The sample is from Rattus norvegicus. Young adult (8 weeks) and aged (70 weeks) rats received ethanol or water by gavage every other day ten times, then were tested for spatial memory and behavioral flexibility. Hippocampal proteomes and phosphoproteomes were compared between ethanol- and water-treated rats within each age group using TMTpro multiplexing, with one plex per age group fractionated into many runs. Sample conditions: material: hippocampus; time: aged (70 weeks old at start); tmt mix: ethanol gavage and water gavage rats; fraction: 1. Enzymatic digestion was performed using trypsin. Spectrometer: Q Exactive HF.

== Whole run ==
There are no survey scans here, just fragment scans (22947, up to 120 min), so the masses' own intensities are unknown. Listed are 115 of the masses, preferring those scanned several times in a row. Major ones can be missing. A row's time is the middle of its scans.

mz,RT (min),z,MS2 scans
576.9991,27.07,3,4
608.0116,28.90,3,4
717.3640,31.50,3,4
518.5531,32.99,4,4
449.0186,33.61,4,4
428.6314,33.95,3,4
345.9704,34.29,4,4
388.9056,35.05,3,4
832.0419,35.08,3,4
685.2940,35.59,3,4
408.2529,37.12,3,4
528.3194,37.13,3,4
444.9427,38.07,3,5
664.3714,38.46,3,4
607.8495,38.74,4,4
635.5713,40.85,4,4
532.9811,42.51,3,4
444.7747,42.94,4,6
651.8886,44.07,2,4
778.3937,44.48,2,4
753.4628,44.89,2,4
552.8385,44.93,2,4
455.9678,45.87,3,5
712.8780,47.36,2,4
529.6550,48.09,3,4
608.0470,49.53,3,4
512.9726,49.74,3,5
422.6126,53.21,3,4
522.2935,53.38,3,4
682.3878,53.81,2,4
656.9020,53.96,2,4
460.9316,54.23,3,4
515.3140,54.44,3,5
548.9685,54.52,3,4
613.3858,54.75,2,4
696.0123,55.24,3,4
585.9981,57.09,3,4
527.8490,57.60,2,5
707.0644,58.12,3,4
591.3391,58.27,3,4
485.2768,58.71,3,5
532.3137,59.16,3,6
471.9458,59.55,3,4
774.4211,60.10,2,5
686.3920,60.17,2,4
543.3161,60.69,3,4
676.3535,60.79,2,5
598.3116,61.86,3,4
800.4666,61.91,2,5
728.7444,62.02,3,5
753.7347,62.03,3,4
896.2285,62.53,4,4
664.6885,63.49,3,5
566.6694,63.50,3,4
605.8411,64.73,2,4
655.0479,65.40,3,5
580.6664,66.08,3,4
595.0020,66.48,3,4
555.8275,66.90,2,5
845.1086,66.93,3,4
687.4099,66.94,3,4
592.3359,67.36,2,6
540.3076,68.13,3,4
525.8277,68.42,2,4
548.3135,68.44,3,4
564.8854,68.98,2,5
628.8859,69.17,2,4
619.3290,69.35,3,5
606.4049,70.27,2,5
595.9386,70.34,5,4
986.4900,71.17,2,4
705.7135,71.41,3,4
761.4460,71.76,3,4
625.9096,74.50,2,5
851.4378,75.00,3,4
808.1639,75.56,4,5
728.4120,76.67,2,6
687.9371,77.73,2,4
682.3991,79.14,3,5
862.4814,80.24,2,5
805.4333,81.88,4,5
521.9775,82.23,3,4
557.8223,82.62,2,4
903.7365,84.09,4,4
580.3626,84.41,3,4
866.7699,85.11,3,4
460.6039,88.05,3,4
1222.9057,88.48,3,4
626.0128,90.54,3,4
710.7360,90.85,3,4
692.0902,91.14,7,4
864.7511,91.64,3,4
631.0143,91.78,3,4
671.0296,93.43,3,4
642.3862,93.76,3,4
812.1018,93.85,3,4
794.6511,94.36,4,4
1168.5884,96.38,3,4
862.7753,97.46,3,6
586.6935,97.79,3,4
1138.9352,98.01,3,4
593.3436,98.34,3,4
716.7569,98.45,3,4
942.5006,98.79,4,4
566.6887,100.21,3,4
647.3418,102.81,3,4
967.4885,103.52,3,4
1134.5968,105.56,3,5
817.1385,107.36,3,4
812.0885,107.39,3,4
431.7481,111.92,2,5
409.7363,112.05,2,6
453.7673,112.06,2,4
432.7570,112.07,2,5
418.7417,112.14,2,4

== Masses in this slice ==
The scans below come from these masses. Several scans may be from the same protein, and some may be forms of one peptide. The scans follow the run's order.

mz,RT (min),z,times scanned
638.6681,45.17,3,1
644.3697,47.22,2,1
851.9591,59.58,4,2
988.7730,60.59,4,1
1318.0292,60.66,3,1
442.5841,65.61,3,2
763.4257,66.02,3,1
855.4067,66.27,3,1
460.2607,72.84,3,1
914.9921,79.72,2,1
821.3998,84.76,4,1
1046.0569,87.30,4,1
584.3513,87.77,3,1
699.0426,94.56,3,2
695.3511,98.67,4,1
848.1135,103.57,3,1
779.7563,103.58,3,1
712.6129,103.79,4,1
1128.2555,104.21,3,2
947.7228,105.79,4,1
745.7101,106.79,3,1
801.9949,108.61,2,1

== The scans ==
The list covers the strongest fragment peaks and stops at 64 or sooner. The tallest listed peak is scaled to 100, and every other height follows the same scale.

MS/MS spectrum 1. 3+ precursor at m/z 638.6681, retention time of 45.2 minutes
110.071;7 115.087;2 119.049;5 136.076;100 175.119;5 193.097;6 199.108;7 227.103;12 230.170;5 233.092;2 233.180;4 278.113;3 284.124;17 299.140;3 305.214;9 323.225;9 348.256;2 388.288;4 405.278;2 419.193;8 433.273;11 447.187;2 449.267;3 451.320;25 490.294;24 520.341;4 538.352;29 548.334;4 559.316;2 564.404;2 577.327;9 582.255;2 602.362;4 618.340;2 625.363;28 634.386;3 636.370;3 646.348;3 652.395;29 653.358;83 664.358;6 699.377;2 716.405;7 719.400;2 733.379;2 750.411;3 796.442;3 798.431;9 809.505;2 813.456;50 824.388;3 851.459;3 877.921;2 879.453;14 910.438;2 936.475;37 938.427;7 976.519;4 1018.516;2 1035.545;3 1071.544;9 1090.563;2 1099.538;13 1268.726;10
Shortlist:
* [+304.2071]-QGYPEGYYNSK[+304.2071]	99%
Fragment annotation: immonium Y = 136.076, int. PE-CO = 199.108, int. PE = 227.103, int. YN = 278.113, int. PEG = 284.124, intact tag = 305.214, a1+ = 405.278, b1+ = 433.273, int. GYPE = 447.187, y1+ = 451.320, b2+ = 490.294, y2-H2O+ = 520.341, y2+ = 538.352, a3+ = 625.363, y3-H2O+ = 634.386, y3+ = 652.395, b3+ = 653.358, b4-NH3+ = 733.379, b4+ = 750.411, y4-NH3+ = 798.431, a5+ = 851.459, b5+ = 879.453, b6+ = 936.475, y6-NH3+ = 1018.516, y6+ = 1035.545, a7+ = 1071.544, b7+ = 1099.538

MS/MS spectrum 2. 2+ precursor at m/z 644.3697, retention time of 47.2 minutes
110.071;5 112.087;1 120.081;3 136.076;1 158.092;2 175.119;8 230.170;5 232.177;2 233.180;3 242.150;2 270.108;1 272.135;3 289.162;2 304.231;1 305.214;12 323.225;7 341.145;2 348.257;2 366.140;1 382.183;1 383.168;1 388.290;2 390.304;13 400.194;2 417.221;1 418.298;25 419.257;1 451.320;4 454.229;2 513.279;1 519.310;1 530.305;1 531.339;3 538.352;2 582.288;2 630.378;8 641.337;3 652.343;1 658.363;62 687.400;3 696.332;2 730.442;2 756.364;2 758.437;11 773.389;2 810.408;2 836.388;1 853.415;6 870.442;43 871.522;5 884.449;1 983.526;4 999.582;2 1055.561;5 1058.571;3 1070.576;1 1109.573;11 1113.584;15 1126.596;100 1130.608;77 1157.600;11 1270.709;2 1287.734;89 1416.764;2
Shortlist:
* [+304.2071]-LPN[+0.9840]GALQNR	99%
Fragment annotation: immonium R-NH3 = 112.087, y1-NH3+ = 158.092, y1+ = 175.119, int. GAL = 242.150, int. PN[+0.9840]G = 270.108, y2-NH3+ = 272.135, y2+ = 289.162, intact tag = 305.214, int. PN[+0.9840]GA = 341.145, a1+ = 390.304, y3-NH3+ = 400.194, y3+ = 417.221, b1+ = 418.298, int. PN[+0.9840]GAL = 454.229, y4-NH3+ = 513.279, y4+ = 530.305, int. PN[+0.9840]GALQ = 582.288, b3+ = 630.378, y6-NH3+ = 641.337, y6+ = 658.363, b4+ = 687.400, a5+ = 730.442, y7-NH3+ = 756.364, b5+ = 758.437, y7+ = 773.389, y8-NH3+ = 853.415, y8+ = 870.442, b6+ = 871.522, b7+ = 999.582, p+ = 1287.734

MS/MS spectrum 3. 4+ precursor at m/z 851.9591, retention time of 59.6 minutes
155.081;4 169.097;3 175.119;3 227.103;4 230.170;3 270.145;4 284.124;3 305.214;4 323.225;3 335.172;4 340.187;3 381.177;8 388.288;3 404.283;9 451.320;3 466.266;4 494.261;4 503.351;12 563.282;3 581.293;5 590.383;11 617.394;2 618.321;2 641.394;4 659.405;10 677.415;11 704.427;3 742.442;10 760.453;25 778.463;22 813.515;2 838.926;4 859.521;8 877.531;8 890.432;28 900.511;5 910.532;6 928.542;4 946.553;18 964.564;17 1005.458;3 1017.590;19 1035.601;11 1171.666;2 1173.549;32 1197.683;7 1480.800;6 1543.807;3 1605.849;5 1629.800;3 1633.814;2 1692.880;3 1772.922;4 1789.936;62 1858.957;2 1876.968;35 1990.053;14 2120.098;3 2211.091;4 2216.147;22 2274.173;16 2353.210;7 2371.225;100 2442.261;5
Shortlist:
* [+304.2071]-VVSSTVSAPGPELSPSK[+304.2071]PADGSQGGELSR	99%
Fragment annotation: int. PG = 155.081, int. AP = 169.097, y1+ = 175.119, int. PE = 227.103, int. GPE = 284.124, intact tag = 305.214, int. PEL = 340.187, int. PGPE = 381.177, b1+ = 404.283, int. PGPEL = 494.261, b2+ = 503.351, int. PGPELS = 581.293, b3+ = 590.383, int. PSK[+304.2071] = 617.394, y6+ = 618.321, b4-H2O+ = 659.405, b4+ = 677.415, int. SPSK[+304.2071] = 704.427, b5-H2O+ = 760.453, b5+ = 778.463, b6-H2O+ = 859.521, b6+ = 877.531, y9+ = 890.432, int. PSK[+304.2071]PAD = 900.511, b7-H2O+ = 946.553, b7+ = 964.564, y10+ = 1005.458, b8-H2O+ = 1017.590, b8+ = 1035.601, b10-H2O+ = 1171.666, y12+ = 1173.549, y13+ = 1605.849, y14+ = 1692.880, y15-NH3+ = 1772.922, y15+ = 1789.936, y16-H2O+ = 1858.957, y16+ = 1876.968, y17+ = 1990.053, y19+ = 2216.147, y21-NH3+ = 2353.210

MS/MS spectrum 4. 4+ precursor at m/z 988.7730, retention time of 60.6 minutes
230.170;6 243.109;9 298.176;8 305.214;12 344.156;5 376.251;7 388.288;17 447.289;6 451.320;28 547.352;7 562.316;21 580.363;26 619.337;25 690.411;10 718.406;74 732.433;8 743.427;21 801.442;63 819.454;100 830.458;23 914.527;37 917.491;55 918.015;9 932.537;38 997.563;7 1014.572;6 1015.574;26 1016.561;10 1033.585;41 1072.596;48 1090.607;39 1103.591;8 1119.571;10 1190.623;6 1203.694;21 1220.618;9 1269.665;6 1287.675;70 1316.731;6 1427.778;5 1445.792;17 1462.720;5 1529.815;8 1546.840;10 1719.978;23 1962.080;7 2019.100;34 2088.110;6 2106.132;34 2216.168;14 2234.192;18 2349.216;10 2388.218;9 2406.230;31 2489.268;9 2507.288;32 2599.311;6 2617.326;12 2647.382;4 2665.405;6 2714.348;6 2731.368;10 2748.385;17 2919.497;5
Shortlist:
* [+304.2071]-AADGVTLTGINQTGDQSGQNK[+304.2071]PSSVSSYEK[+304.2071]	99%
Fragment annotation: int. NQ = 243.109, intact tag = 305.214, int. NQT = 344.156, b1+ = 376.251, b2+ = 447.289, y1+ = 451.320, int. NK[+304.2071] = 547.352, b3+ = 562.316, y2+ = 580.363, b4+ = 619.337, a5+ = 690.411, b5+ = 718.406, int. GQNK[+304.2071] = 732.433, y3+ = 743.427, b6-H2O+ = 801.442, b6+ = 819.454, y4+ = 830.458, b7-H2O+ = 914.527, y5+ = 917.491, b7+ = 932.537, b8-H2O+ = 1015.574, y6+ = 1016.561, b8+ = 1033.585, b9-H2O+ = 1072.596, b9+ = 1090.607, y7+ = 1103.591, y8+ = 1190.623, b10+ = 1203.694, y9-H2O+ = 1269.665, y9+ = 1287.675, b12-H2O+ = 1427.778, b12+ = 1445.792, b13-NH3+ = 1529.815, b13+ = 1546.840, y10+ = 1719.978, y12+ = 1962.080, y13+ = 2019.100, y14-H2O+ = 2088.110, y14+ = 2106.132, y15-H2O+ = 2216.168, y15+ = 2234.192, y16+ = 2349.216, y17-H2O+ = 2388.218, y17+ = 2406.230, y18-H2O+ = 2489.268, y18+ = 2507.288, y19-H2O+ = 2617.326, b21-H2O+ = 2647.382, b21+ = 2665.405, y20-H2O+ = 2731.368, y22+ = 2919.497

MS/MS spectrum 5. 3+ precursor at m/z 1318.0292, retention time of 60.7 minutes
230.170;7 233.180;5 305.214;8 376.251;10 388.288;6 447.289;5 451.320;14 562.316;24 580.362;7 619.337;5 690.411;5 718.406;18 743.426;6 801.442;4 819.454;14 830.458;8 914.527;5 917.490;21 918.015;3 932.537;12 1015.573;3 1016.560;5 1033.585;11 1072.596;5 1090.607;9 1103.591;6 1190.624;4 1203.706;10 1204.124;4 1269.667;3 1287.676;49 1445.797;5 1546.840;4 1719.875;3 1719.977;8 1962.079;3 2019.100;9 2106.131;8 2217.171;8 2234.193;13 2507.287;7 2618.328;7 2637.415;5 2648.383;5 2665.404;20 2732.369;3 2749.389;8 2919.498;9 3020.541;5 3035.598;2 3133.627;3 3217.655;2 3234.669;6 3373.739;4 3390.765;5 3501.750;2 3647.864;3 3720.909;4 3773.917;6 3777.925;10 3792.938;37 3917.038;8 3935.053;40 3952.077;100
The same neutral mass as scan 4, in a different charge state and at about the same time. Shared peaks include that scan's y9+, y10+, y12+, y13+, y14+, y15+, y18+ and y22+.
Shortlist:
* [+304.2071]-AADGVTLTGINQTGDQSGQNK[+304.2071]PSSVSSYEK[+304.2071]	99%
Fragment annotation: intact tag = 305.214, b1+ = 376.251, b2+ = 447.289, y1+ = 451.320, b3+ = 562.316, y2+ = 580.362, b4+ = 619.337, a5+ = 690.411, b5+ = 718.406, y3+ = 743.426, b6-H2O+ = 801.442, b6+ = 819.454, y4+ = 830.458, b7-H2O+ = 914.527, y5+ = 917.490, b7+ = 932.537, b8-H2O+ = 1015.573, y6+ = 1016.560, b8+ = 1033.585, b9-H2O+ = 1072.596, b9+ = 1090.607, y7+ = 1103.591, y8+ = 1190.624, y9-H2O+ = 1269.667, y9+ = 1287.676, b12+ = 1445.797, b13+ = 1546.840, y10+ = 1719.977, y12+ = 1962.079, y13+ = 2019.100, y14+ = 2106.131, y15-NH3+ = 2217.171, y15+ = 2234.193, y18+ = 2507.287, y19-NH3+ = 2618.328, a21+ = 2637.415, b21-NH3+ = 2648.383, b21+ = 2665.404, y20-NH3+ = 2732.369, y20+ = 2749.389, y22+ = 2919.498, y23+ = 3020.541, b25+ = 3035.598, y24+ = 3133.627, y25-NH3+ = 3217.655, y25+ = 3234.669, y27-NH3+ = 3373.739, y27+ = 3390.765, b29+ = 3501.750, p+ = 3952.077

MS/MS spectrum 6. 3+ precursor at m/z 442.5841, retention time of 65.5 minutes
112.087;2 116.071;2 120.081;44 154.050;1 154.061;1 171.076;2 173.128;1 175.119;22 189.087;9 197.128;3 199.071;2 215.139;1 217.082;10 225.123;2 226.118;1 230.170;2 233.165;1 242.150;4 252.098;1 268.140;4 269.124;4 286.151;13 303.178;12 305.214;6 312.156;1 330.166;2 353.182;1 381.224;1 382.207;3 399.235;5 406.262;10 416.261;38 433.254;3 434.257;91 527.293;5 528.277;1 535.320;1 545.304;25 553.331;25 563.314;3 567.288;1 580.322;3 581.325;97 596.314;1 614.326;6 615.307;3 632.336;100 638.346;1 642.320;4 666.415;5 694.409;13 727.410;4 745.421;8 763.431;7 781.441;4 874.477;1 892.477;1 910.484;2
Shortlist:
* [+304.2071]-EFLSELQR	99%
Fragment annotation: immonium R-NH3 = 112.087, immonium F = 120.081, y1+ = 175.119, int. SE-CO = 189.087, int. SE-H2O = 199.071, int. SE = 217.082, int. LQ = 242.150, y2-NH3+ = 286.151, y2+ = 303.178, intact tag = 305.214, int. LSE-H2O = 312.156, int. LSE = 330.166, y3-NH3+ = 399.235, a1+ = 406.262, y3+ = 416.261, b1+ = 434.257, y4-H2O+ = 527.293, y4-NH3+ = 528.277, y4+ = 545.304, a2+ = 553.331, b2-H2O+ = 563.314, b2+ = 581.325, y5-H2O+ = 614.326, y5-NH3+ = 615.307, y5+ = 632.336, a3+ = 666.415, b3+ = 694.409, y6-H2O+ = 727.410, y6+ = 745.421, b4-H2O+ = 763.431, b4+ = 781.441, y7-H2O+ = 874.477, b5+ = 910.484

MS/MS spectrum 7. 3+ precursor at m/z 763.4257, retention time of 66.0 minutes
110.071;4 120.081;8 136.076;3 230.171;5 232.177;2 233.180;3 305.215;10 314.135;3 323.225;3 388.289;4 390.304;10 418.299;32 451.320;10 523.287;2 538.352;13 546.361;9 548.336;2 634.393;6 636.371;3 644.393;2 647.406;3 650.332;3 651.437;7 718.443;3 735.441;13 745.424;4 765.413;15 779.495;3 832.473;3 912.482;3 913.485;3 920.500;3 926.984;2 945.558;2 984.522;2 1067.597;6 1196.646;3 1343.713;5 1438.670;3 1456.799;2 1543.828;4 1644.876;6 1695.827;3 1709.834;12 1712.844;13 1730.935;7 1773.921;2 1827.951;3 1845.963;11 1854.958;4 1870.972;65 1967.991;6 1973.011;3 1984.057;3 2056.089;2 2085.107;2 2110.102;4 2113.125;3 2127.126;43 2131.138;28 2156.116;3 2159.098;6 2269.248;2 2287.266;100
Shortlist:
* [+304.2071]-LPETSLFETEETRK[+304.2071]	99%
Fragment annotation: immonium F = 120.081, intact tag = 305.215, a1+ = 390.304, b1+ = 418.299, y1+ = 451.320, b3+ = 644.393, b5+ = 832.473, y13-H2O++ = 926.984, b6+ = 945.558, y6+ = 1067.597, y7+ = 1196.646, y8+ = 1343.713, y9+ = 1456.799, y10+ = 1543.828, y11+ = 1644.876, y12+ = 1773.921, y13+ = 1870.972

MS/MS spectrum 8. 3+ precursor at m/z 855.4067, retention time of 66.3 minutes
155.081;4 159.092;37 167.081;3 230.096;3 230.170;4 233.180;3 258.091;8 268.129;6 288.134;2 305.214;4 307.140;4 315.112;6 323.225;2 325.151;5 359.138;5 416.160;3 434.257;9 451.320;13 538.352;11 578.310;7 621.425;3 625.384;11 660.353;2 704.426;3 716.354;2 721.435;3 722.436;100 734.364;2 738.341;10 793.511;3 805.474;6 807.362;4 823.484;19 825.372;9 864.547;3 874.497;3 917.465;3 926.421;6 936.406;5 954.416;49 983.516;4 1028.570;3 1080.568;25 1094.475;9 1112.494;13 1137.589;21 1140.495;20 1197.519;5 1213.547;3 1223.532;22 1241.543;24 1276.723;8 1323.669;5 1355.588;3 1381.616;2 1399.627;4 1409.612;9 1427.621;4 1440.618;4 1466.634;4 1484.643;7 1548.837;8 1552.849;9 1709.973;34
Shortlist:
* [+304.2071]-GSEC[+57.0215]SEWTWGPC[+57.0215]TPSSK[+304.2071]	99%
Fragment annotation: int. GP = 155.081, immonium W = 159.092, int. PC[+57.0215]-CO = 230.096, int. PC[+57.0215] = 258.091, int. WT = 288.134, intact tag = 305.214, int. GPC[+57.0215] = 315.112, int. PC[+57.0215]T = 359.138, int. GPC[+57.0215]T = 416.160, y1+ = 451.320, y2+ = 538.352, b3+ = 578.310, y3+ = 625.384, y4-H2O+ = 704.426, y4+ = 722.436, b4+ = 738.341, y5-H2O+ = 805.474, b5-H2O+ = 807.362, y5+ = 823.484, b5+ = 825.372, a6+ = 926.421, b6-H2O+ = 936.406, b6+ = 954.416, y6+ = 983.516, y7+ = 1080.568, a7+ = 1112.494, y8+ = 1137.589, b7+ = 1140.495, a8+ = 1213.547, b8-H2O+ = 1223.532, b8+ = 1241.543, y9+ = 1323.669, a9+ = 1399.627, b9-H2O+ = 1409.612, b9+ = 1427.621, b10-H2O+ = 1466.634, b10+ = 1484.643

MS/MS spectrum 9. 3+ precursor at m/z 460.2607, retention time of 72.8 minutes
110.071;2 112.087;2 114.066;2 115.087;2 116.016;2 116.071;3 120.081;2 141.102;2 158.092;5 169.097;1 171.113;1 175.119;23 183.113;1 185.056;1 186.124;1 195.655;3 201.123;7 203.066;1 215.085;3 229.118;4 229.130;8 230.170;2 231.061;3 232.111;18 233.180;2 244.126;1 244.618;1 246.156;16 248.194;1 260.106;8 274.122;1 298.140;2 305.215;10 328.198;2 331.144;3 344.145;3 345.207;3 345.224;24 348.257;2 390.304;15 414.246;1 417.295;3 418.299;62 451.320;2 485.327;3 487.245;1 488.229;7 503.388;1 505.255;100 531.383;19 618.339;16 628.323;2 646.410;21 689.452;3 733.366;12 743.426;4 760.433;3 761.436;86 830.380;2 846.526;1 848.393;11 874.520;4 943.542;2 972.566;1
Shortlist:
* [+304.2071]-ILDDIC[+57.0215]VAR	99%
Fragment annotation: immonium R-NH3 = 112.087, y1-NH3+ = 158.092, int. VA = 171.113, y1+ = 175.119, int. LD-CO = 201.123, int. DD-CO = 203.066, int. LD = 229.118, y2-NH3+ = 229.130, int. DD = 231.061, int. C[+57.0215]V-CO = 232.111, y4-NH3++ = 244.618, y2+ = 246.156, int. C[+57.0215]V = 260.106, int. IC[+57.0215] = 274.122, intact tag = 305.215, y3-NH3+ = 328.198, int. C[+57.0215]VA = 331.144, int. LDD = 344.145, y3+ = 345.224, a1+ = 390.304, b1+ = 418.299, y4-H2O+ = 487.245, y4-NH3+ = 488.229, a2+ = 503.388, y4+ = 505.255, b2+ = 531.383, y5+ = 618.339, b3+ = 646.410, y6+ = 733.366, b4-H2O+ = 743.426, b4+ = 761.436, y7-H2O+ = 830.380, a5+ = 846.526, y7+ = 848.393, b5+ = 874.520

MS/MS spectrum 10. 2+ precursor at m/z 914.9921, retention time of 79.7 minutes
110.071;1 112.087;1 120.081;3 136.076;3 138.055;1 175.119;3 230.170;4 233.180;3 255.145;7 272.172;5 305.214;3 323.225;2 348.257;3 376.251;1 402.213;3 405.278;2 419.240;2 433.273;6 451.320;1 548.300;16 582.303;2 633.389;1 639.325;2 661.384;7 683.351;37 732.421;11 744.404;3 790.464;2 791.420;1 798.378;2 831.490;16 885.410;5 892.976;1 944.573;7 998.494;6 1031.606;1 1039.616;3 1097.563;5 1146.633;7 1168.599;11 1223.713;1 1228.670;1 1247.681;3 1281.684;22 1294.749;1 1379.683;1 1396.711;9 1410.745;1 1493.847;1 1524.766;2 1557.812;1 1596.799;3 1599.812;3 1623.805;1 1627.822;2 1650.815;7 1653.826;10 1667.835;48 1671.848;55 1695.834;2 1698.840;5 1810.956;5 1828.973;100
Shortlist:
* [+304.2071]-QDIAVISDTYFPR	99%
Fragment annotation: immonium R-NH3 = 112.087, immonium F = 120.081, immonium Y = 136.076, y1+ = 175.119, y2-NH3+ = 255.145, y2+ = 272.172, intact tag = 305.214, y3-NH3+ = 402.213, a1+ = 405.278, y3+ = 419.240, b1+ = 433.273, b2+ = 548.300, y4+ = 582.303, a3+ = 633.389, b3+ = 661.384, y5+ = 683.351, b4+ = 732.421, y6+ = 798.378, b5+ = 831.490, y7+ = 885.410, b6+ = 944.573, y8+ = 998.494, b7+ = 1031.606, y9+ = 1097.563, b8+ = 1146.633, y10+ = 1168.599, b9+ = 1247.681, y11+ = 1281.684, y12-NH3+ = 1379.683, y12+ = 1396.711, b10+ = 1410.745, b11+ = 1557.812, p+ = 1828.973

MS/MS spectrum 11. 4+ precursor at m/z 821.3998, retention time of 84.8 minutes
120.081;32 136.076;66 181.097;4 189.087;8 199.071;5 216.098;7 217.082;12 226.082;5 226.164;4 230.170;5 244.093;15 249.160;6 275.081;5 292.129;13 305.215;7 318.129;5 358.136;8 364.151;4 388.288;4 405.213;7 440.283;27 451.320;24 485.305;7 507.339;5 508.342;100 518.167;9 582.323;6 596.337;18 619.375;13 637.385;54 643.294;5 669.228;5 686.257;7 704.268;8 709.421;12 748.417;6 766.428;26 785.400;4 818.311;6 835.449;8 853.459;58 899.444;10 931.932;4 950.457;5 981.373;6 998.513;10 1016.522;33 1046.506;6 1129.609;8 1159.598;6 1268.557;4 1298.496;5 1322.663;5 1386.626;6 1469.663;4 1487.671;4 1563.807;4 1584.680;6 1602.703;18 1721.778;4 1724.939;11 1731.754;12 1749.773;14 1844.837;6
Shortlist:
* [+304.2071]-NENC[+57.0215]SVNYTTDFIYQLYSEEGK[+304.2071]	99%
Fragment annotation: immonium F = 120.081, immonium Y = 136.076, int. TD-CO = 189.087, int. TD-H2O = 199.071, int. EN-CO = 216.098, int. TD = 217.082, int. EN-H2O = 226.082, y1++ = 226.164, int. EN = 244.093, int. NC[+57.0215] = 275.081, int. YQ = 292.129, intact tag = 305.215, int. TTD = 318.129, int. TDF = 364.151, int. IYQ = 405.213, y1+ = 451.320, y2+ = 508.342, y3-H2O+ = 619.375, y3+ = 637.385, y4-H2O+ = 748.417, y4+ = 766.428, y5-H2O+ = 835.449, y5+ = 853.459, y6-H2O+ = 998.513, y6+ = 1016.522, y7+ = 1129.609, b8-NH3+ = 1268.557, b9+ = 1386.626, b10-H2O+ = 1469.663, b10+ = 1487.671, b11-H2O+ = 1584.680, b11+ = 1602.703, a12+ = 1721.778, b12-H2O+ = 1731.754, b12+ = 1749.773, b13-H2O+ = 1844.837

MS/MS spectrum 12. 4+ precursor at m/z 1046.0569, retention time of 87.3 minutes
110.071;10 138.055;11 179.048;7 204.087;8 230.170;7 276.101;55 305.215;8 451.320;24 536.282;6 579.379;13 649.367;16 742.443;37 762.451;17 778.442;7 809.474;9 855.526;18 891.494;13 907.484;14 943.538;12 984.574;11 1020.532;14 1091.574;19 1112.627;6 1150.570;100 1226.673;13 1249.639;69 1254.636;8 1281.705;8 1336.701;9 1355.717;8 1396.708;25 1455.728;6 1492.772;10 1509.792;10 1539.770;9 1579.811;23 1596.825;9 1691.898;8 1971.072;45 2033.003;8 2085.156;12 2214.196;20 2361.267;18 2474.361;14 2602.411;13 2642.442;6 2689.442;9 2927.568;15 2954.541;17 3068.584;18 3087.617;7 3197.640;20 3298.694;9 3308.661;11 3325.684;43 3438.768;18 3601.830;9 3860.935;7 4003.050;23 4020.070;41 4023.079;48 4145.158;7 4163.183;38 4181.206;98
Shortlist:
* [+304.2071]-C[+57.0215]ALIEEAYGLDK[+304.2071]IEFLQSHENQEIYQK[+304.2071]	99%
Fragment annotation: immonium H = 110.071, intact tag = 305.215, y1+ = 451.320, b2+ = 536.282, y2+ = 579.379, b3+ = 649.367, y3+ = 742.443, b4+ = 762.451, y4+ = 855.526, b5+ = 891.494, y5+ = 984.574, b6+ = 1020.532, b7+ = 1091.574, y6+ = 1112.627, y7+ = 1226.673, b8+ = 1254.636, b18-NH3++ = 1336.701, y8+ = 1355.717, y9+ = 1492.772, b11+ = 1539.770, y10+ = 1579.811, b13+ = 2085.156, b14+ = 2214.196, b15+ = 2361.267, b16+ = 2474.361, b17+ = 2602.411, y16+ = 2642.442, b18+ = 2689.442, y19+ = 2927.568, b22+ = 3197.640, b23-H2O+ = 3308.661, p+ = 4181.206

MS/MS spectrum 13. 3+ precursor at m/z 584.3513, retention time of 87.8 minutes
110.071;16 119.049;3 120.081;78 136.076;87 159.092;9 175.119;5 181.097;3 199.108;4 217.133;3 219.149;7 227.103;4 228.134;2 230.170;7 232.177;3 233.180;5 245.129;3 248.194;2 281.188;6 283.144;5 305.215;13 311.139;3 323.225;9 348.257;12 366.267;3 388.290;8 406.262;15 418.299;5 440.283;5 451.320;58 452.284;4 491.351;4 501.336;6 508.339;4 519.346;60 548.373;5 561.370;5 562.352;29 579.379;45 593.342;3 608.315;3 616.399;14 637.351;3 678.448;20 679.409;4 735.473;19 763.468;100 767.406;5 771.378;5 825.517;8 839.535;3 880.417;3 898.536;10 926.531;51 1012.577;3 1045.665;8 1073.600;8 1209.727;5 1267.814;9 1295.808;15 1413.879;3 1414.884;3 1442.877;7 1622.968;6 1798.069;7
Shortlist:
* [+304.2071]-TLPFYFVQK[+304.2071]	99%
Fragment annotation: immonium F = 120.081, immonium Y = 136.076, int. PF-CO = 217.133, int. VQ = 228.134, int. PF = 245.129, int. FY-CO = 283.144, intact tag = 305.215, int. FY = 311.139, b1+ = 406.262, y1+ = 451.320, a2+ = 491.351, b2-H2O+ = 501.336, b2+ = 519.346, y2-H2O+ = 561.370, y2-NH3+ = 562.352, y2+ = 579.379, b3+ = 616.399, y3+ = 678.448, a4+ = 735.473, b4+ = 763.468, y4+ = 825.517, a5+ = 898.536, b5+ = 926.531, b6+ = 1073.600

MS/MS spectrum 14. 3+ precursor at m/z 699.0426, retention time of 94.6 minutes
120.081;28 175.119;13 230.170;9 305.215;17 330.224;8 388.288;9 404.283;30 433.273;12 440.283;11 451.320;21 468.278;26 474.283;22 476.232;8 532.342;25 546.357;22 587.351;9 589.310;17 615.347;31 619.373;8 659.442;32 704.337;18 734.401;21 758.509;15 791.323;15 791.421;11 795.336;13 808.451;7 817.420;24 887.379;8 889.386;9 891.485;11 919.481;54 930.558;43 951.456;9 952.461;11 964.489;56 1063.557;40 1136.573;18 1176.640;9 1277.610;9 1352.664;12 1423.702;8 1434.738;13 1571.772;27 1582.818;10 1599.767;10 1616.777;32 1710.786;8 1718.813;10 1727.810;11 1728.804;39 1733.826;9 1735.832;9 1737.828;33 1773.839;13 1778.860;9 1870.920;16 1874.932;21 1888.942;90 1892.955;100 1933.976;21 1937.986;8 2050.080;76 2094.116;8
Shortlist:
* [+304.2071]-VQSDGQIVFIDDWIR	99%
Fragment annotation: immonium F = 120.081, y1+ = 175.119, intact tag = 305.215, b1+ = 404.283, y3+ = 474.283, b2+ = 532.342, y4+ = 589.310, b3+ = 619.373, y5+ = 704.337, b4+ = 734.401, b5+ = 791.421, y6+ = 817.420, a6+ = 891.485, b6+ = 919.481, y7+ = 964.489, y8+ = 1063.557, y9+ = 1176.640

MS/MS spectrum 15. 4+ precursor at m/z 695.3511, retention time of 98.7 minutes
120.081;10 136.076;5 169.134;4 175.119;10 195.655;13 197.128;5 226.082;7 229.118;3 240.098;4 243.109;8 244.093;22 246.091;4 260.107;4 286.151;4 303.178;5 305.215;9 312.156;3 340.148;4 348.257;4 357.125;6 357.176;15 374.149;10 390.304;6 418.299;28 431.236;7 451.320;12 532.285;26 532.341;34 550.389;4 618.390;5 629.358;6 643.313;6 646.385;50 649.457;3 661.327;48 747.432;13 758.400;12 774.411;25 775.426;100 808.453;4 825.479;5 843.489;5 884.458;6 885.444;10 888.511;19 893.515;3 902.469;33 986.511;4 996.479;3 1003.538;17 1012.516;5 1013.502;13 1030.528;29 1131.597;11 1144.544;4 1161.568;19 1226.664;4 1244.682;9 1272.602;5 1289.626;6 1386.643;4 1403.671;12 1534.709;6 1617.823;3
Shortlist:
* [+304.2071]-INNEIDQLMNQMQQIETQQR	99%
Fragment annotation: y1+ = 175.119, int. NE-H2O = 226.082, int. ID = 229.118, int. NQ = 243.109, int. NE = 244.093, int. MN = 246.091, int. QM = 260.107, y2-NH3+ = 286.151, y2+ = 303.178, intact tag = 305.215, int. NEI = 357.176, int. MNQ = 374.149, a1+ = 390.304, b1+ = 418.299, y3+ = 431.236, y4+ = 532.285, b2+ = 532.341, a3+ = 618.390, b3-NH3+ = 629.358, y5-H2O+ = 643.313, b3+ = 646.385, y5+ = 661.327, a4+ = 747.432, b4-NH3+ = 758.400, y6+ = 774.411, b4+ = 775.426, y7-H2O+ = 884.458, y7-NH3+ = 885.444, b5+ = 888.511, y7+ = 902.469, b6-NH3+ = 986.511, b6+ = 1003.538, y8-H2O+ = 1012.516, y8-NH3+ = 1013.502, y8+ = 1030.528, b7+ = 1131.597, y9-NH3+ = 1144.544, y9+ = 1161.568, b8-H2O+ = 1226.664, b8+ = 1244.682, y10-NH3+ = 1272.602, y10+ = 1289.626, y11-NH3+ = 1386.643, y11+ = 1403.671, y12+ = 1534.709, b11+ = 1617.823

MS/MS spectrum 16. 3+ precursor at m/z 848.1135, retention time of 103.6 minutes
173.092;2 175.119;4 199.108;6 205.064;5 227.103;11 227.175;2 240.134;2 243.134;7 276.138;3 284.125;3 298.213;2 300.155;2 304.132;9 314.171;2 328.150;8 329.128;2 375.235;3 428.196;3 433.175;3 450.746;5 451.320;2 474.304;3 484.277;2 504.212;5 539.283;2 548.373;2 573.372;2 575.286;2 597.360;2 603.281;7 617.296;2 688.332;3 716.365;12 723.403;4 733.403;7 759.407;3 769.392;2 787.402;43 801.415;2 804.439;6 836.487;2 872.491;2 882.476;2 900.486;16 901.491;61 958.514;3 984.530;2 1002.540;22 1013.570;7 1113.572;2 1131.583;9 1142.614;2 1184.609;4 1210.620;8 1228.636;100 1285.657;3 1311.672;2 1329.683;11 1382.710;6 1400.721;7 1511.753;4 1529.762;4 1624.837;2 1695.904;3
Shortlist:
* M[+15.9949]GVEAVLALLEATPETPAC[+57.0215]VVSLR	99%
Fragment annotation: int. AT = 173.092, y1+ = 175.119, int. TP = 199.108, b2+ = 205.064, int. PE = 227.103, int. LL = 227.175, b3-CH4SO+ = 240.134, int. LE = 243.134, a3+ = 276.138, int. LAL = 298.213, int. VEA = 300.155, b3+ = 304.132, int. LEA = 314.171, int. TPE = 328.150, int. PAC[+57.0215] = 329.128, y3+ = 375.235, int. PAC[+57.0215]V = 428.196, b4+ = 433.175, y4+ = 474.304, b5+ = 504.212, b6-CH4SO+ = 539.283, y5+ = 573.372, a6+ = 575.286, b6+ = 603.281, b7+ = 716.365, b8-CH4SO+ = 723.403, y6+ = 733.403, a8+ = 759.407, b8-H2O+ = 769.392, b8+ = 787.402, y7+ = 804.439, b9-CH4SO+ = 836.487, a9+ = 872.491, b9-H2O+ = 882.476, b9+ = 900.486, y8+ = 901.491, y9-H2O+ = 984.530, y9+ = 1002.540, b10+ = 1013.570, y10-H2O+ = 1113.572, y10+ = 1131.583, b11+ = 1142.614, y11-H2O+ = 1210.620, y11+ = 1228.636, y12-H2O+ = 1311.672, y12+ = 1329.683, y13-H2O+ = 1382.710, y13+ = 1400.721, y14-H2O+ = 1511.753, y14+ = 1529.762, y15-H2O+ = 1624.837

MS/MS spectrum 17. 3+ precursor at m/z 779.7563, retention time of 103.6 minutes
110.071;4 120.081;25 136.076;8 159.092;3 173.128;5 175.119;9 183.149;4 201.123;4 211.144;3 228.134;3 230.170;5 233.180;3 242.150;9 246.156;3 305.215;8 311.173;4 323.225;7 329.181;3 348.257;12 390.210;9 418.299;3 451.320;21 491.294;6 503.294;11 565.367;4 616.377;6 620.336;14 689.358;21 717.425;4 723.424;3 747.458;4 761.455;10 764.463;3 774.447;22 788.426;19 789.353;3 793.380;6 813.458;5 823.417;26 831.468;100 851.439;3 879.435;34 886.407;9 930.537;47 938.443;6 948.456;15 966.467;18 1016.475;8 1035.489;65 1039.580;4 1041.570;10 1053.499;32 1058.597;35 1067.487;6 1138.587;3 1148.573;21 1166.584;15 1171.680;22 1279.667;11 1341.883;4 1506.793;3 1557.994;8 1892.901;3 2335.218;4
Shortlist:
* [+304.2071]-WEC[+57.0215]VSSILQVGGTIIGSAR	99%
Fragment annotation: immonium W = 159.092, int. SI-CO = 173.128, y1+ = 175.119, int. SI = 201.123, int. QV = 228.134, int. LQ = 242.150, y2+ = 246.156, intact tag = 305.215, int. GGTI = 329.181, y4+ = 390.210, b1+ = 491.294, y5+ = 503.294, y6+ = 616.377, b2+ = 620.336, y7+ = 717.425, y8+ = 774.447, y9-H2O+ = 813.458, y9+ = 831.468, a4+ = 851.439, b4+ = 879.435, y10+ = 930.537, b5-H2O+ = 948.456, b5+ = 966.467, b6-H2O+ = 1035.489, y11-NH3+ = 1041.570, b6+ = 1053.499, y11+ = 1058.597, a7+ = 1138.587, b7-H2O+ = 1148.573, b7+ = 1166.584, y12+ = 1171.680, b8+ = 1279.667, b10+ = 1506.793

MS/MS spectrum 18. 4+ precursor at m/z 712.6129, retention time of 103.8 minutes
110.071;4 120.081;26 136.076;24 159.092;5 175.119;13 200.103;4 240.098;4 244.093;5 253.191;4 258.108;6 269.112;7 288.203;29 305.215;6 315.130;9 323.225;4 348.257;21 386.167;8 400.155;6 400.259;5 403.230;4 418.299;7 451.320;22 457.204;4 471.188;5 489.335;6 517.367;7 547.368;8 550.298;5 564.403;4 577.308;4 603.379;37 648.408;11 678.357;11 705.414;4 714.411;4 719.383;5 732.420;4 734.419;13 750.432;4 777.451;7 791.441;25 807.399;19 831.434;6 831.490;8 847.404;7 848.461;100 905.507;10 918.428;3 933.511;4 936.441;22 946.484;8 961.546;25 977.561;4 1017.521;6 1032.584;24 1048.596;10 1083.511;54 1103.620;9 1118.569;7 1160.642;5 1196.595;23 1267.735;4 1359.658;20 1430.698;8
Shortlist:
* [+304.2071]-LANMGGLAAGADAAYIFEEQFDIR	99%
Fragment annotation: immonium F = 120.081, immonium Y = 136.076, y1+ = 175.119, int. AAG = 200.103, int. EQ-H2O = 240.098, int. GAD = 244.093, int. EQ = 258.108, y2+ = 288.203, intact tag = 305.215, int. AGAD = 315.130, y3+ = 403.230, b1+ = 418.299, b2+ = 489.335, y4+ = 550.298, b3+ = 603.379, y5+ = 678.357, b4+ = 734.419, b5+ = 791.441, y6+ = 807.399, b6-NH3+ = 831.434, b6+ = 848.461, y7-H2O+ = 918.428, y7+ = 936.441, b7+ = 961.546, b8+ = 1032.584, y8+ = 1083.511, b9+ = 1103.620, b10+ = 1160.642, y9+ = 1196.595, y10+ = 1359.658, y11+ = 1430.698

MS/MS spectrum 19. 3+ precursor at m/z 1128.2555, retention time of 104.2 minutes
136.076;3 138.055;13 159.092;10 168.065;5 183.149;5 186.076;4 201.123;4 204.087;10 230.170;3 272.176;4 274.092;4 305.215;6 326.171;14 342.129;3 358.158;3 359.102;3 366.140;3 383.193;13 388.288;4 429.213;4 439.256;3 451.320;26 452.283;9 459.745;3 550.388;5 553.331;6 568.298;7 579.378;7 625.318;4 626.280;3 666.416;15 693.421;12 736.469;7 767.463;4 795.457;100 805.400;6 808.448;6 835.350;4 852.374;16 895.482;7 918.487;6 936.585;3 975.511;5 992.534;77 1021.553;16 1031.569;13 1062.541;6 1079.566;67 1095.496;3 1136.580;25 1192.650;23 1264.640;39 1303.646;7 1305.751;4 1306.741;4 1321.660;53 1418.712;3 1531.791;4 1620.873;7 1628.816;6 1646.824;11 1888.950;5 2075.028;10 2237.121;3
Shortlist:
* [+304.2071]-DEGAQLLC[+57.0215]ESLLEPGC[+57.0215]QLESLWVK[+304.2071]	90%
Fragment annotation: immonium W = 159.092, intact tag = 305.215, y1+ = 451.320, y2+ = 550.388, y3+ = 736.469, b5+ = 805.400, b6+ = 918.487, y5+ = 936.585, b7+ = 1031.569, y11+ = 1620.873

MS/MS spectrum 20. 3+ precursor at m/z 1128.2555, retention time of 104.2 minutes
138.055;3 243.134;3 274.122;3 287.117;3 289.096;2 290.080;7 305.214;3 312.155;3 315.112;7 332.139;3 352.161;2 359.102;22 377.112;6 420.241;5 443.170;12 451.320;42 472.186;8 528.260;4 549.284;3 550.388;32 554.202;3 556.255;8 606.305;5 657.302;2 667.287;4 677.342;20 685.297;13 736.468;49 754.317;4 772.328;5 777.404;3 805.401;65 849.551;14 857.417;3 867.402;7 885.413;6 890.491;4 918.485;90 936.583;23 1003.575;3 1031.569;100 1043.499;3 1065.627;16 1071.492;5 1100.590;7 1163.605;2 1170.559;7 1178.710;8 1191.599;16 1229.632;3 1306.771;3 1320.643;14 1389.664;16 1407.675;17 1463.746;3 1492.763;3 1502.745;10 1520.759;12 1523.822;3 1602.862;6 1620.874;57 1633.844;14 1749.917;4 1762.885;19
Same precursor as scan 19 and at about the same time. Shared peaks include that scan's b5+, b6+, b7+, y1+, y2+, y3+, y5+ and y11+.
Shortlist:
* [+304.2071]-DEGAQLLC[+57.0215]ESLLEPGC[+57.0215]QLESLWVK[+304.2071]	99%
Fragment annotation: int. LE = 243.134, int. LC[+57.0215] = 274.122, int. C[+57.0215]Q = 289.096, int. C[+57.0215]E = 290.080, intact tag = 305.214, int. PGC[+57.0215] = 315.112, int. C[+57.0215]ES-H2O = 359.102, int. C[+57.0215]ES = 377.112, b1+ = 420.241, int. PGC[+57.0215]Q = 443.170, y1+ = 451.320, b2+ = 549.284, y2+ = 550.388, int. PGC[+57.0215]QL = 556.255, b3+ = 606.305, b4+ = 677.342, int. PGC[+57.0215]QLE = 685.297, y3+ = 736.468, a5+ = 777.404, b5+ = 805.401, y4+ = 849.551, a6+ = 890.491, b6+ = 918.485, y5+ = 936.583, a7+ = 1003.575, b7+ = 1031.569, y6+ = 1065.627, a8+ = 1163.605, y7+ = 1178.710, b8+ = 1191.599, y8+ = 1306.771, b9+ = 1320.643, b10-H2O+ = 1389.664, b10+ = 1407.675, a11+ = 1492.763, b11-H2O+ = 1502.745, b11+ = 1520.759, y10+ = 1523.822, y11-H2O+ = 1602.862, y11+ = 1620.874, b12+ = 1633.844, y12+ = 1749.917, b13+ = 1762.885

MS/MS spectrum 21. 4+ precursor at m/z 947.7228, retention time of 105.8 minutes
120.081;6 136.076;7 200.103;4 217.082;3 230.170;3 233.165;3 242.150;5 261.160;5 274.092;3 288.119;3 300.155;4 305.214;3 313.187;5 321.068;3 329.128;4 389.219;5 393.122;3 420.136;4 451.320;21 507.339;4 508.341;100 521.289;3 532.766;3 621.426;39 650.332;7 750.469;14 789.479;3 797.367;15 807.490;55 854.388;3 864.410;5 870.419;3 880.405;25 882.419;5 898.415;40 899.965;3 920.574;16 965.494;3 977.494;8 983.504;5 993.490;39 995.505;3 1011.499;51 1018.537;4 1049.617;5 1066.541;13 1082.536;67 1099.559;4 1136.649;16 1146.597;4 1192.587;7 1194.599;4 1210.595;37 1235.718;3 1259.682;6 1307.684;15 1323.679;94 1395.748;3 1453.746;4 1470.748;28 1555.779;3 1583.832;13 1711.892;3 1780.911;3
Shortlist:
* [+304.2071]-SEEM[+15.9949]TLAQLFLQSEAAYC[+57.0215]C[+57.0215]VSELGELGK[+304.2071]	99%
Fragment annotation: immonium F = 120.081, immonium Y = 136.076, int. AQ = 200.103, int. SE = 217.082, int. LF-CO = 233.165, int. QL = 242.150, int. LF = 261.160, int. SEA = 288.119, int. ELG = 300.155, intact tag = 305.214, int. LAQ = 313.187, int. C[+57.0215]C[+57.0215] = 321.068, int. QLF = 389.219, int. C[+57.0215]C[+57.0215]V = 420.136, y1+ = 451.320, y2+ = 508.341, b2+ = 521.289, y3+ = 621.426, b3+ = 650.332, y4+ = 750.469, y5-H2O+ = 789.479, b4+ = 797.367, y5+ = 807.490, a5+ = 870.419, b5-H2O+ = 880.405, b5+ = 898.415, y6+ = 920.574, a6+ = 983.504, b6-H2O+ = 993.490, b6+ = 1011.499, b7-CH4SO+ = 1018.537, y7+ = 1049.617, b7+ = 1082.536, y8+ = 1136.649, b8-CH4SO+ = 1146.597, b8-H2O+ = 1192.587, b8+ = 1210.595, y9+ = 1235.718, b9-CH4SO+ = 1259.682, b9+ = 1323.679, y10+ = 1395.748, b10+ = 1470.748, y11+ = 1555.779, b11+ = 1583.832, b12+ = 1711.892, b13-H2O+ = 1780.911

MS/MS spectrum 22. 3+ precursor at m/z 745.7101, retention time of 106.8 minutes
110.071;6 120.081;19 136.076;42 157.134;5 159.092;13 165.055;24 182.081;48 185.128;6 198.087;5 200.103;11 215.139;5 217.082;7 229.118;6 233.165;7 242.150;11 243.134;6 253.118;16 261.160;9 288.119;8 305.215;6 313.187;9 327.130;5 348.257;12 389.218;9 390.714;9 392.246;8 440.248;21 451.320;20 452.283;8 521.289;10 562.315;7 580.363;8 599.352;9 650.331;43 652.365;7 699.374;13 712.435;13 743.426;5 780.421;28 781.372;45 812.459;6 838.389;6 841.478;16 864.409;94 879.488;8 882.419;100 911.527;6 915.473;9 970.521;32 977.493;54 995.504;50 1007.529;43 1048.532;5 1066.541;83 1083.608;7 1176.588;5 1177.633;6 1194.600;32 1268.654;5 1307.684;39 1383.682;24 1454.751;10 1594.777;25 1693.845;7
Shortlist:
* [+304.2071]-SEEMTLAQLFLQSEAAY	99%
Fragment annotation: immonium F = 120.081, immonium Y = 136.076, int. LA-CO = 157.134, y1+ = 182.081, int. LA = 185.128, int. AQ = 200.103, int. TL = 215.139, int. SE = 217.082, int. LF-CO = 233.165, int. QL = 242.150, y2+ = 253.118, int. LF = 261.160, int. SEA = 288.119, intact tag = 305.215, int. LAQ = 313.187, int. QLF = 389.218, b1+ = 392.246, b2+ = 521.289, b3+ = 650.331, b4+ = 781.372, b5-H2O+ = 864.409, b5+ = 882.419, b6-H2O+ = 977.493, b6+ = 995.504, b7-H2O+ = 1048.532, b7+ = 1066.541, b8-H2O+ = 1176.588, b8+ = 1194.600, b9+ = 1307.684, b10+ = 1454.751

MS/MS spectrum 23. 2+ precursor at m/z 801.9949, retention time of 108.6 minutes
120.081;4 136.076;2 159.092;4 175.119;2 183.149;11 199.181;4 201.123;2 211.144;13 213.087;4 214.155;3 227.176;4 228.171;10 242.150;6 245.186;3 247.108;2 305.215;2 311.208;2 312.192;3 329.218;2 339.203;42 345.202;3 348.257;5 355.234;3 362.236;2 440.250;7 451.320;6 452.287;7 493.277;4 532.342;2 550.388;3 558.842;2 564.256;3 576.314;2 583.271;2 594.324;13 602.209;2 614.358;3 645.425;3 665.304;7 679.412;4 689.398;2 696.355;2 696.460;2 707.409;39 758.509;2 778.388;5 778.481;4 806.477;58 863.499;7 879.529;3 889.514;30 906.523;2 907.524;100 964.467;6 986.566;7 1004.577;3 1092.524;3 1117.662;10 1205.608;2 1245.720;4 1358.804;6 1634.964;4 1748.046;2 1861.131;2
Shortlist:
* [+304.2071]-GMTLVTPLQLLL	99%
Fragment annotation: int. PL-CO = 183.149, int. VT = 201.123, int. PL = 211.144, int. LQ-CO = 214.155, y2-H2O+ = 227.176, int. LQ = 242.150, y2+ = 245.186, intact tag = 305.215, int. TPL = 312.192, int. PLQ = 339.203, int. LQL = 355.234, b1+ = 362.236, int. TPLQ = 440.250, int. PLQL = 452.287, b2+ = 493.277, b3-H2O+ = 576.314, b3+ = 594.324, a4+ = 679.412, b4-H2O+ = 689.398, y6+ = 696.460, b4+ = 707.409, a5+ = 778.481, b5+ = 806.477, a6+ = 879.529, b6-H2O+ = 889.514, b6+ = 907.524, b7-H2O+ = 986.566, b7+ = 1004.577, b8+ = 1117.662, b9+ = 1245.720, b10+ = 1358.804

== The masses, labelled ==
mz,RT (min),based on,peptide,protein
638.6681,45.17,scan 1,[+304.2071]-QGYPEGYYNSK[+304.2071],Sec16a
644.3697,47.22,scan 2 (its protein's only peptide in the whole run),[+304.2071]-LPN[+0.9840]GALQNR,Camsap2 (rests on one peptide)
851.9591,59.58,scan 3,[+304.2071]-VVSSTVSAPGPELSPSK[+304.2071]PADGSQGGELSR,Sec16a
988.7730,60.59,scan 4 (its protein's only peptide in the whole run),[+304.2071]-AADGVTLTGINQTGDQSGQNK[+304.2071]PSSVSSYEK[+304.2071],Pacsin2 (rests on one peptide)
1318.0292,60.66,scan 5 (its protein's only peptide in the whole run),[+304.2071]-AADGVTLTGINQTGDQSGQNK[+304.2071]PSSVSSYEK[+304.2071],Pacsin2 (rests on one peptide)
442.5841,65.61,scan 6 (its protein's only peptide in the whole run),[+304.2071]-EFLSELQR,Septin8 (rests on one peptide)
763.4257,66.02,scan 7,[+304.2071]-LPETSLFETEETRK[+304.2071],Kars1
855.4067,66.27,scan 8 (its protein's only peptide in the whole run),[+304.2071]-GSEC[+57.0215]SEWTWGPC[+57.0215]TPSSK[+304.2071],Mdk (rests on one peptide)
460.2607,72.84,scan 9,[+304.2071]-ILDDIC[+57.0215]VAR,Kars1
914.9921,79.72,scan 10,[+304.2071]-QDIAVISDTYFPR,Lamc1
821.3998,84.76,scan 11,[+304.2071]-NENC[+57.0215]SVNYTTDFIYQLYSEEGK[+304.2071],Pfkp
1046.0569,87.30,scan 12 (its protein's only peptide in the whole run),[+304.2071]-C[+57.0215]ALIEEAYGLDK[+304.2071]IEFLQSHENQEIYQK[+304.2071],Kpna5 (or a close relative) (rests on one peptide)
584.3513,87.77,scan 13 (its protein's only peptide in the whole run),[+304.2071]-TLPFYFVQK[+304.2071],Parp12 (rests on one peptide)
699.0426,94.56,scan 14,[+304.2071]-VQSDGQIVFIDDWIR,Dhx9
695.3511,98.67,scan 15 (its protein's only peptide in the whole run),[+304.2071]-INNEIDQLMNQMQQIETQQR,Smc3 (rests on one peptide)
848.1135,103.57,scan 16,M[+15.9949]GVEAVLALLEATPETPAC[+57.0215]VVSLR,Pfkp
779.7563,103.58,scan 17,[+304.2071]-WEC[+57.0215]VSSILQVGGTIIGSAR,Pfkp
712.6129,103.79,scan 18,[+304.2071]-LANMGGLAAGADAAYIFEEQFDIR,Pfkp
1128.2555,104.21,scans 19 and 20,[+304.2071]-DEGAQLLC[+57.0215]ESLLEPGC[+57.0215]QLESLWVK[+304.2071],Rnh1
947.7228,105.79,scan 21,[+304.2071]-SEEM[+15.9949]TLAQLFLQSEAAYC[+57.0215]C[+57.0215]VSELGELGK[+304.2071],a variant or close relative of Atp6v0a1
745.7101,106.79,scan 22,[+304.2071]-SEEMTLAQLFLQSEAAY,Atp6v0a1
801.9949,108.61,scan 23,[+304.2071]-GMTLVTPLQLLL,Dhx9

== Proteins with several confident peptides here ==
- Scans 1 and 3: 2 peptides of Protein transport protein sec16 (Sec16a, A0A8I5ZTA3). These scans cover residues 1240-1250 and 2273-2301 of its 2366 residues.
- Scans 7 and 9: 2 peptides of Lysine--tRNA ligase (Kars1, Q5XIM7). These scans cover residues 437-459 of its 626 residues.
- Scans 11, 16, 17 and 18: 4 peptides of ATP-dependent 6-phosphofructokinase, platelet type (Pfkp, P47860). These scans cover residues 79-97, 325-348, 590-613 and 638-659 of its 788 residues.
- Scans 14 and 23: 2 peptides of ATP-dependent RNA helicase A (Dhx9, A0A8I6ABZ7). These scans cover residues 1061-1072 and 1078-1092 of its 1392 residues.
- Scans 21 and 22: 2 peptides of V-type proton ATPase 116 kDa subunit a 1 (Atp6v0a1, P25286) or of its close relatives.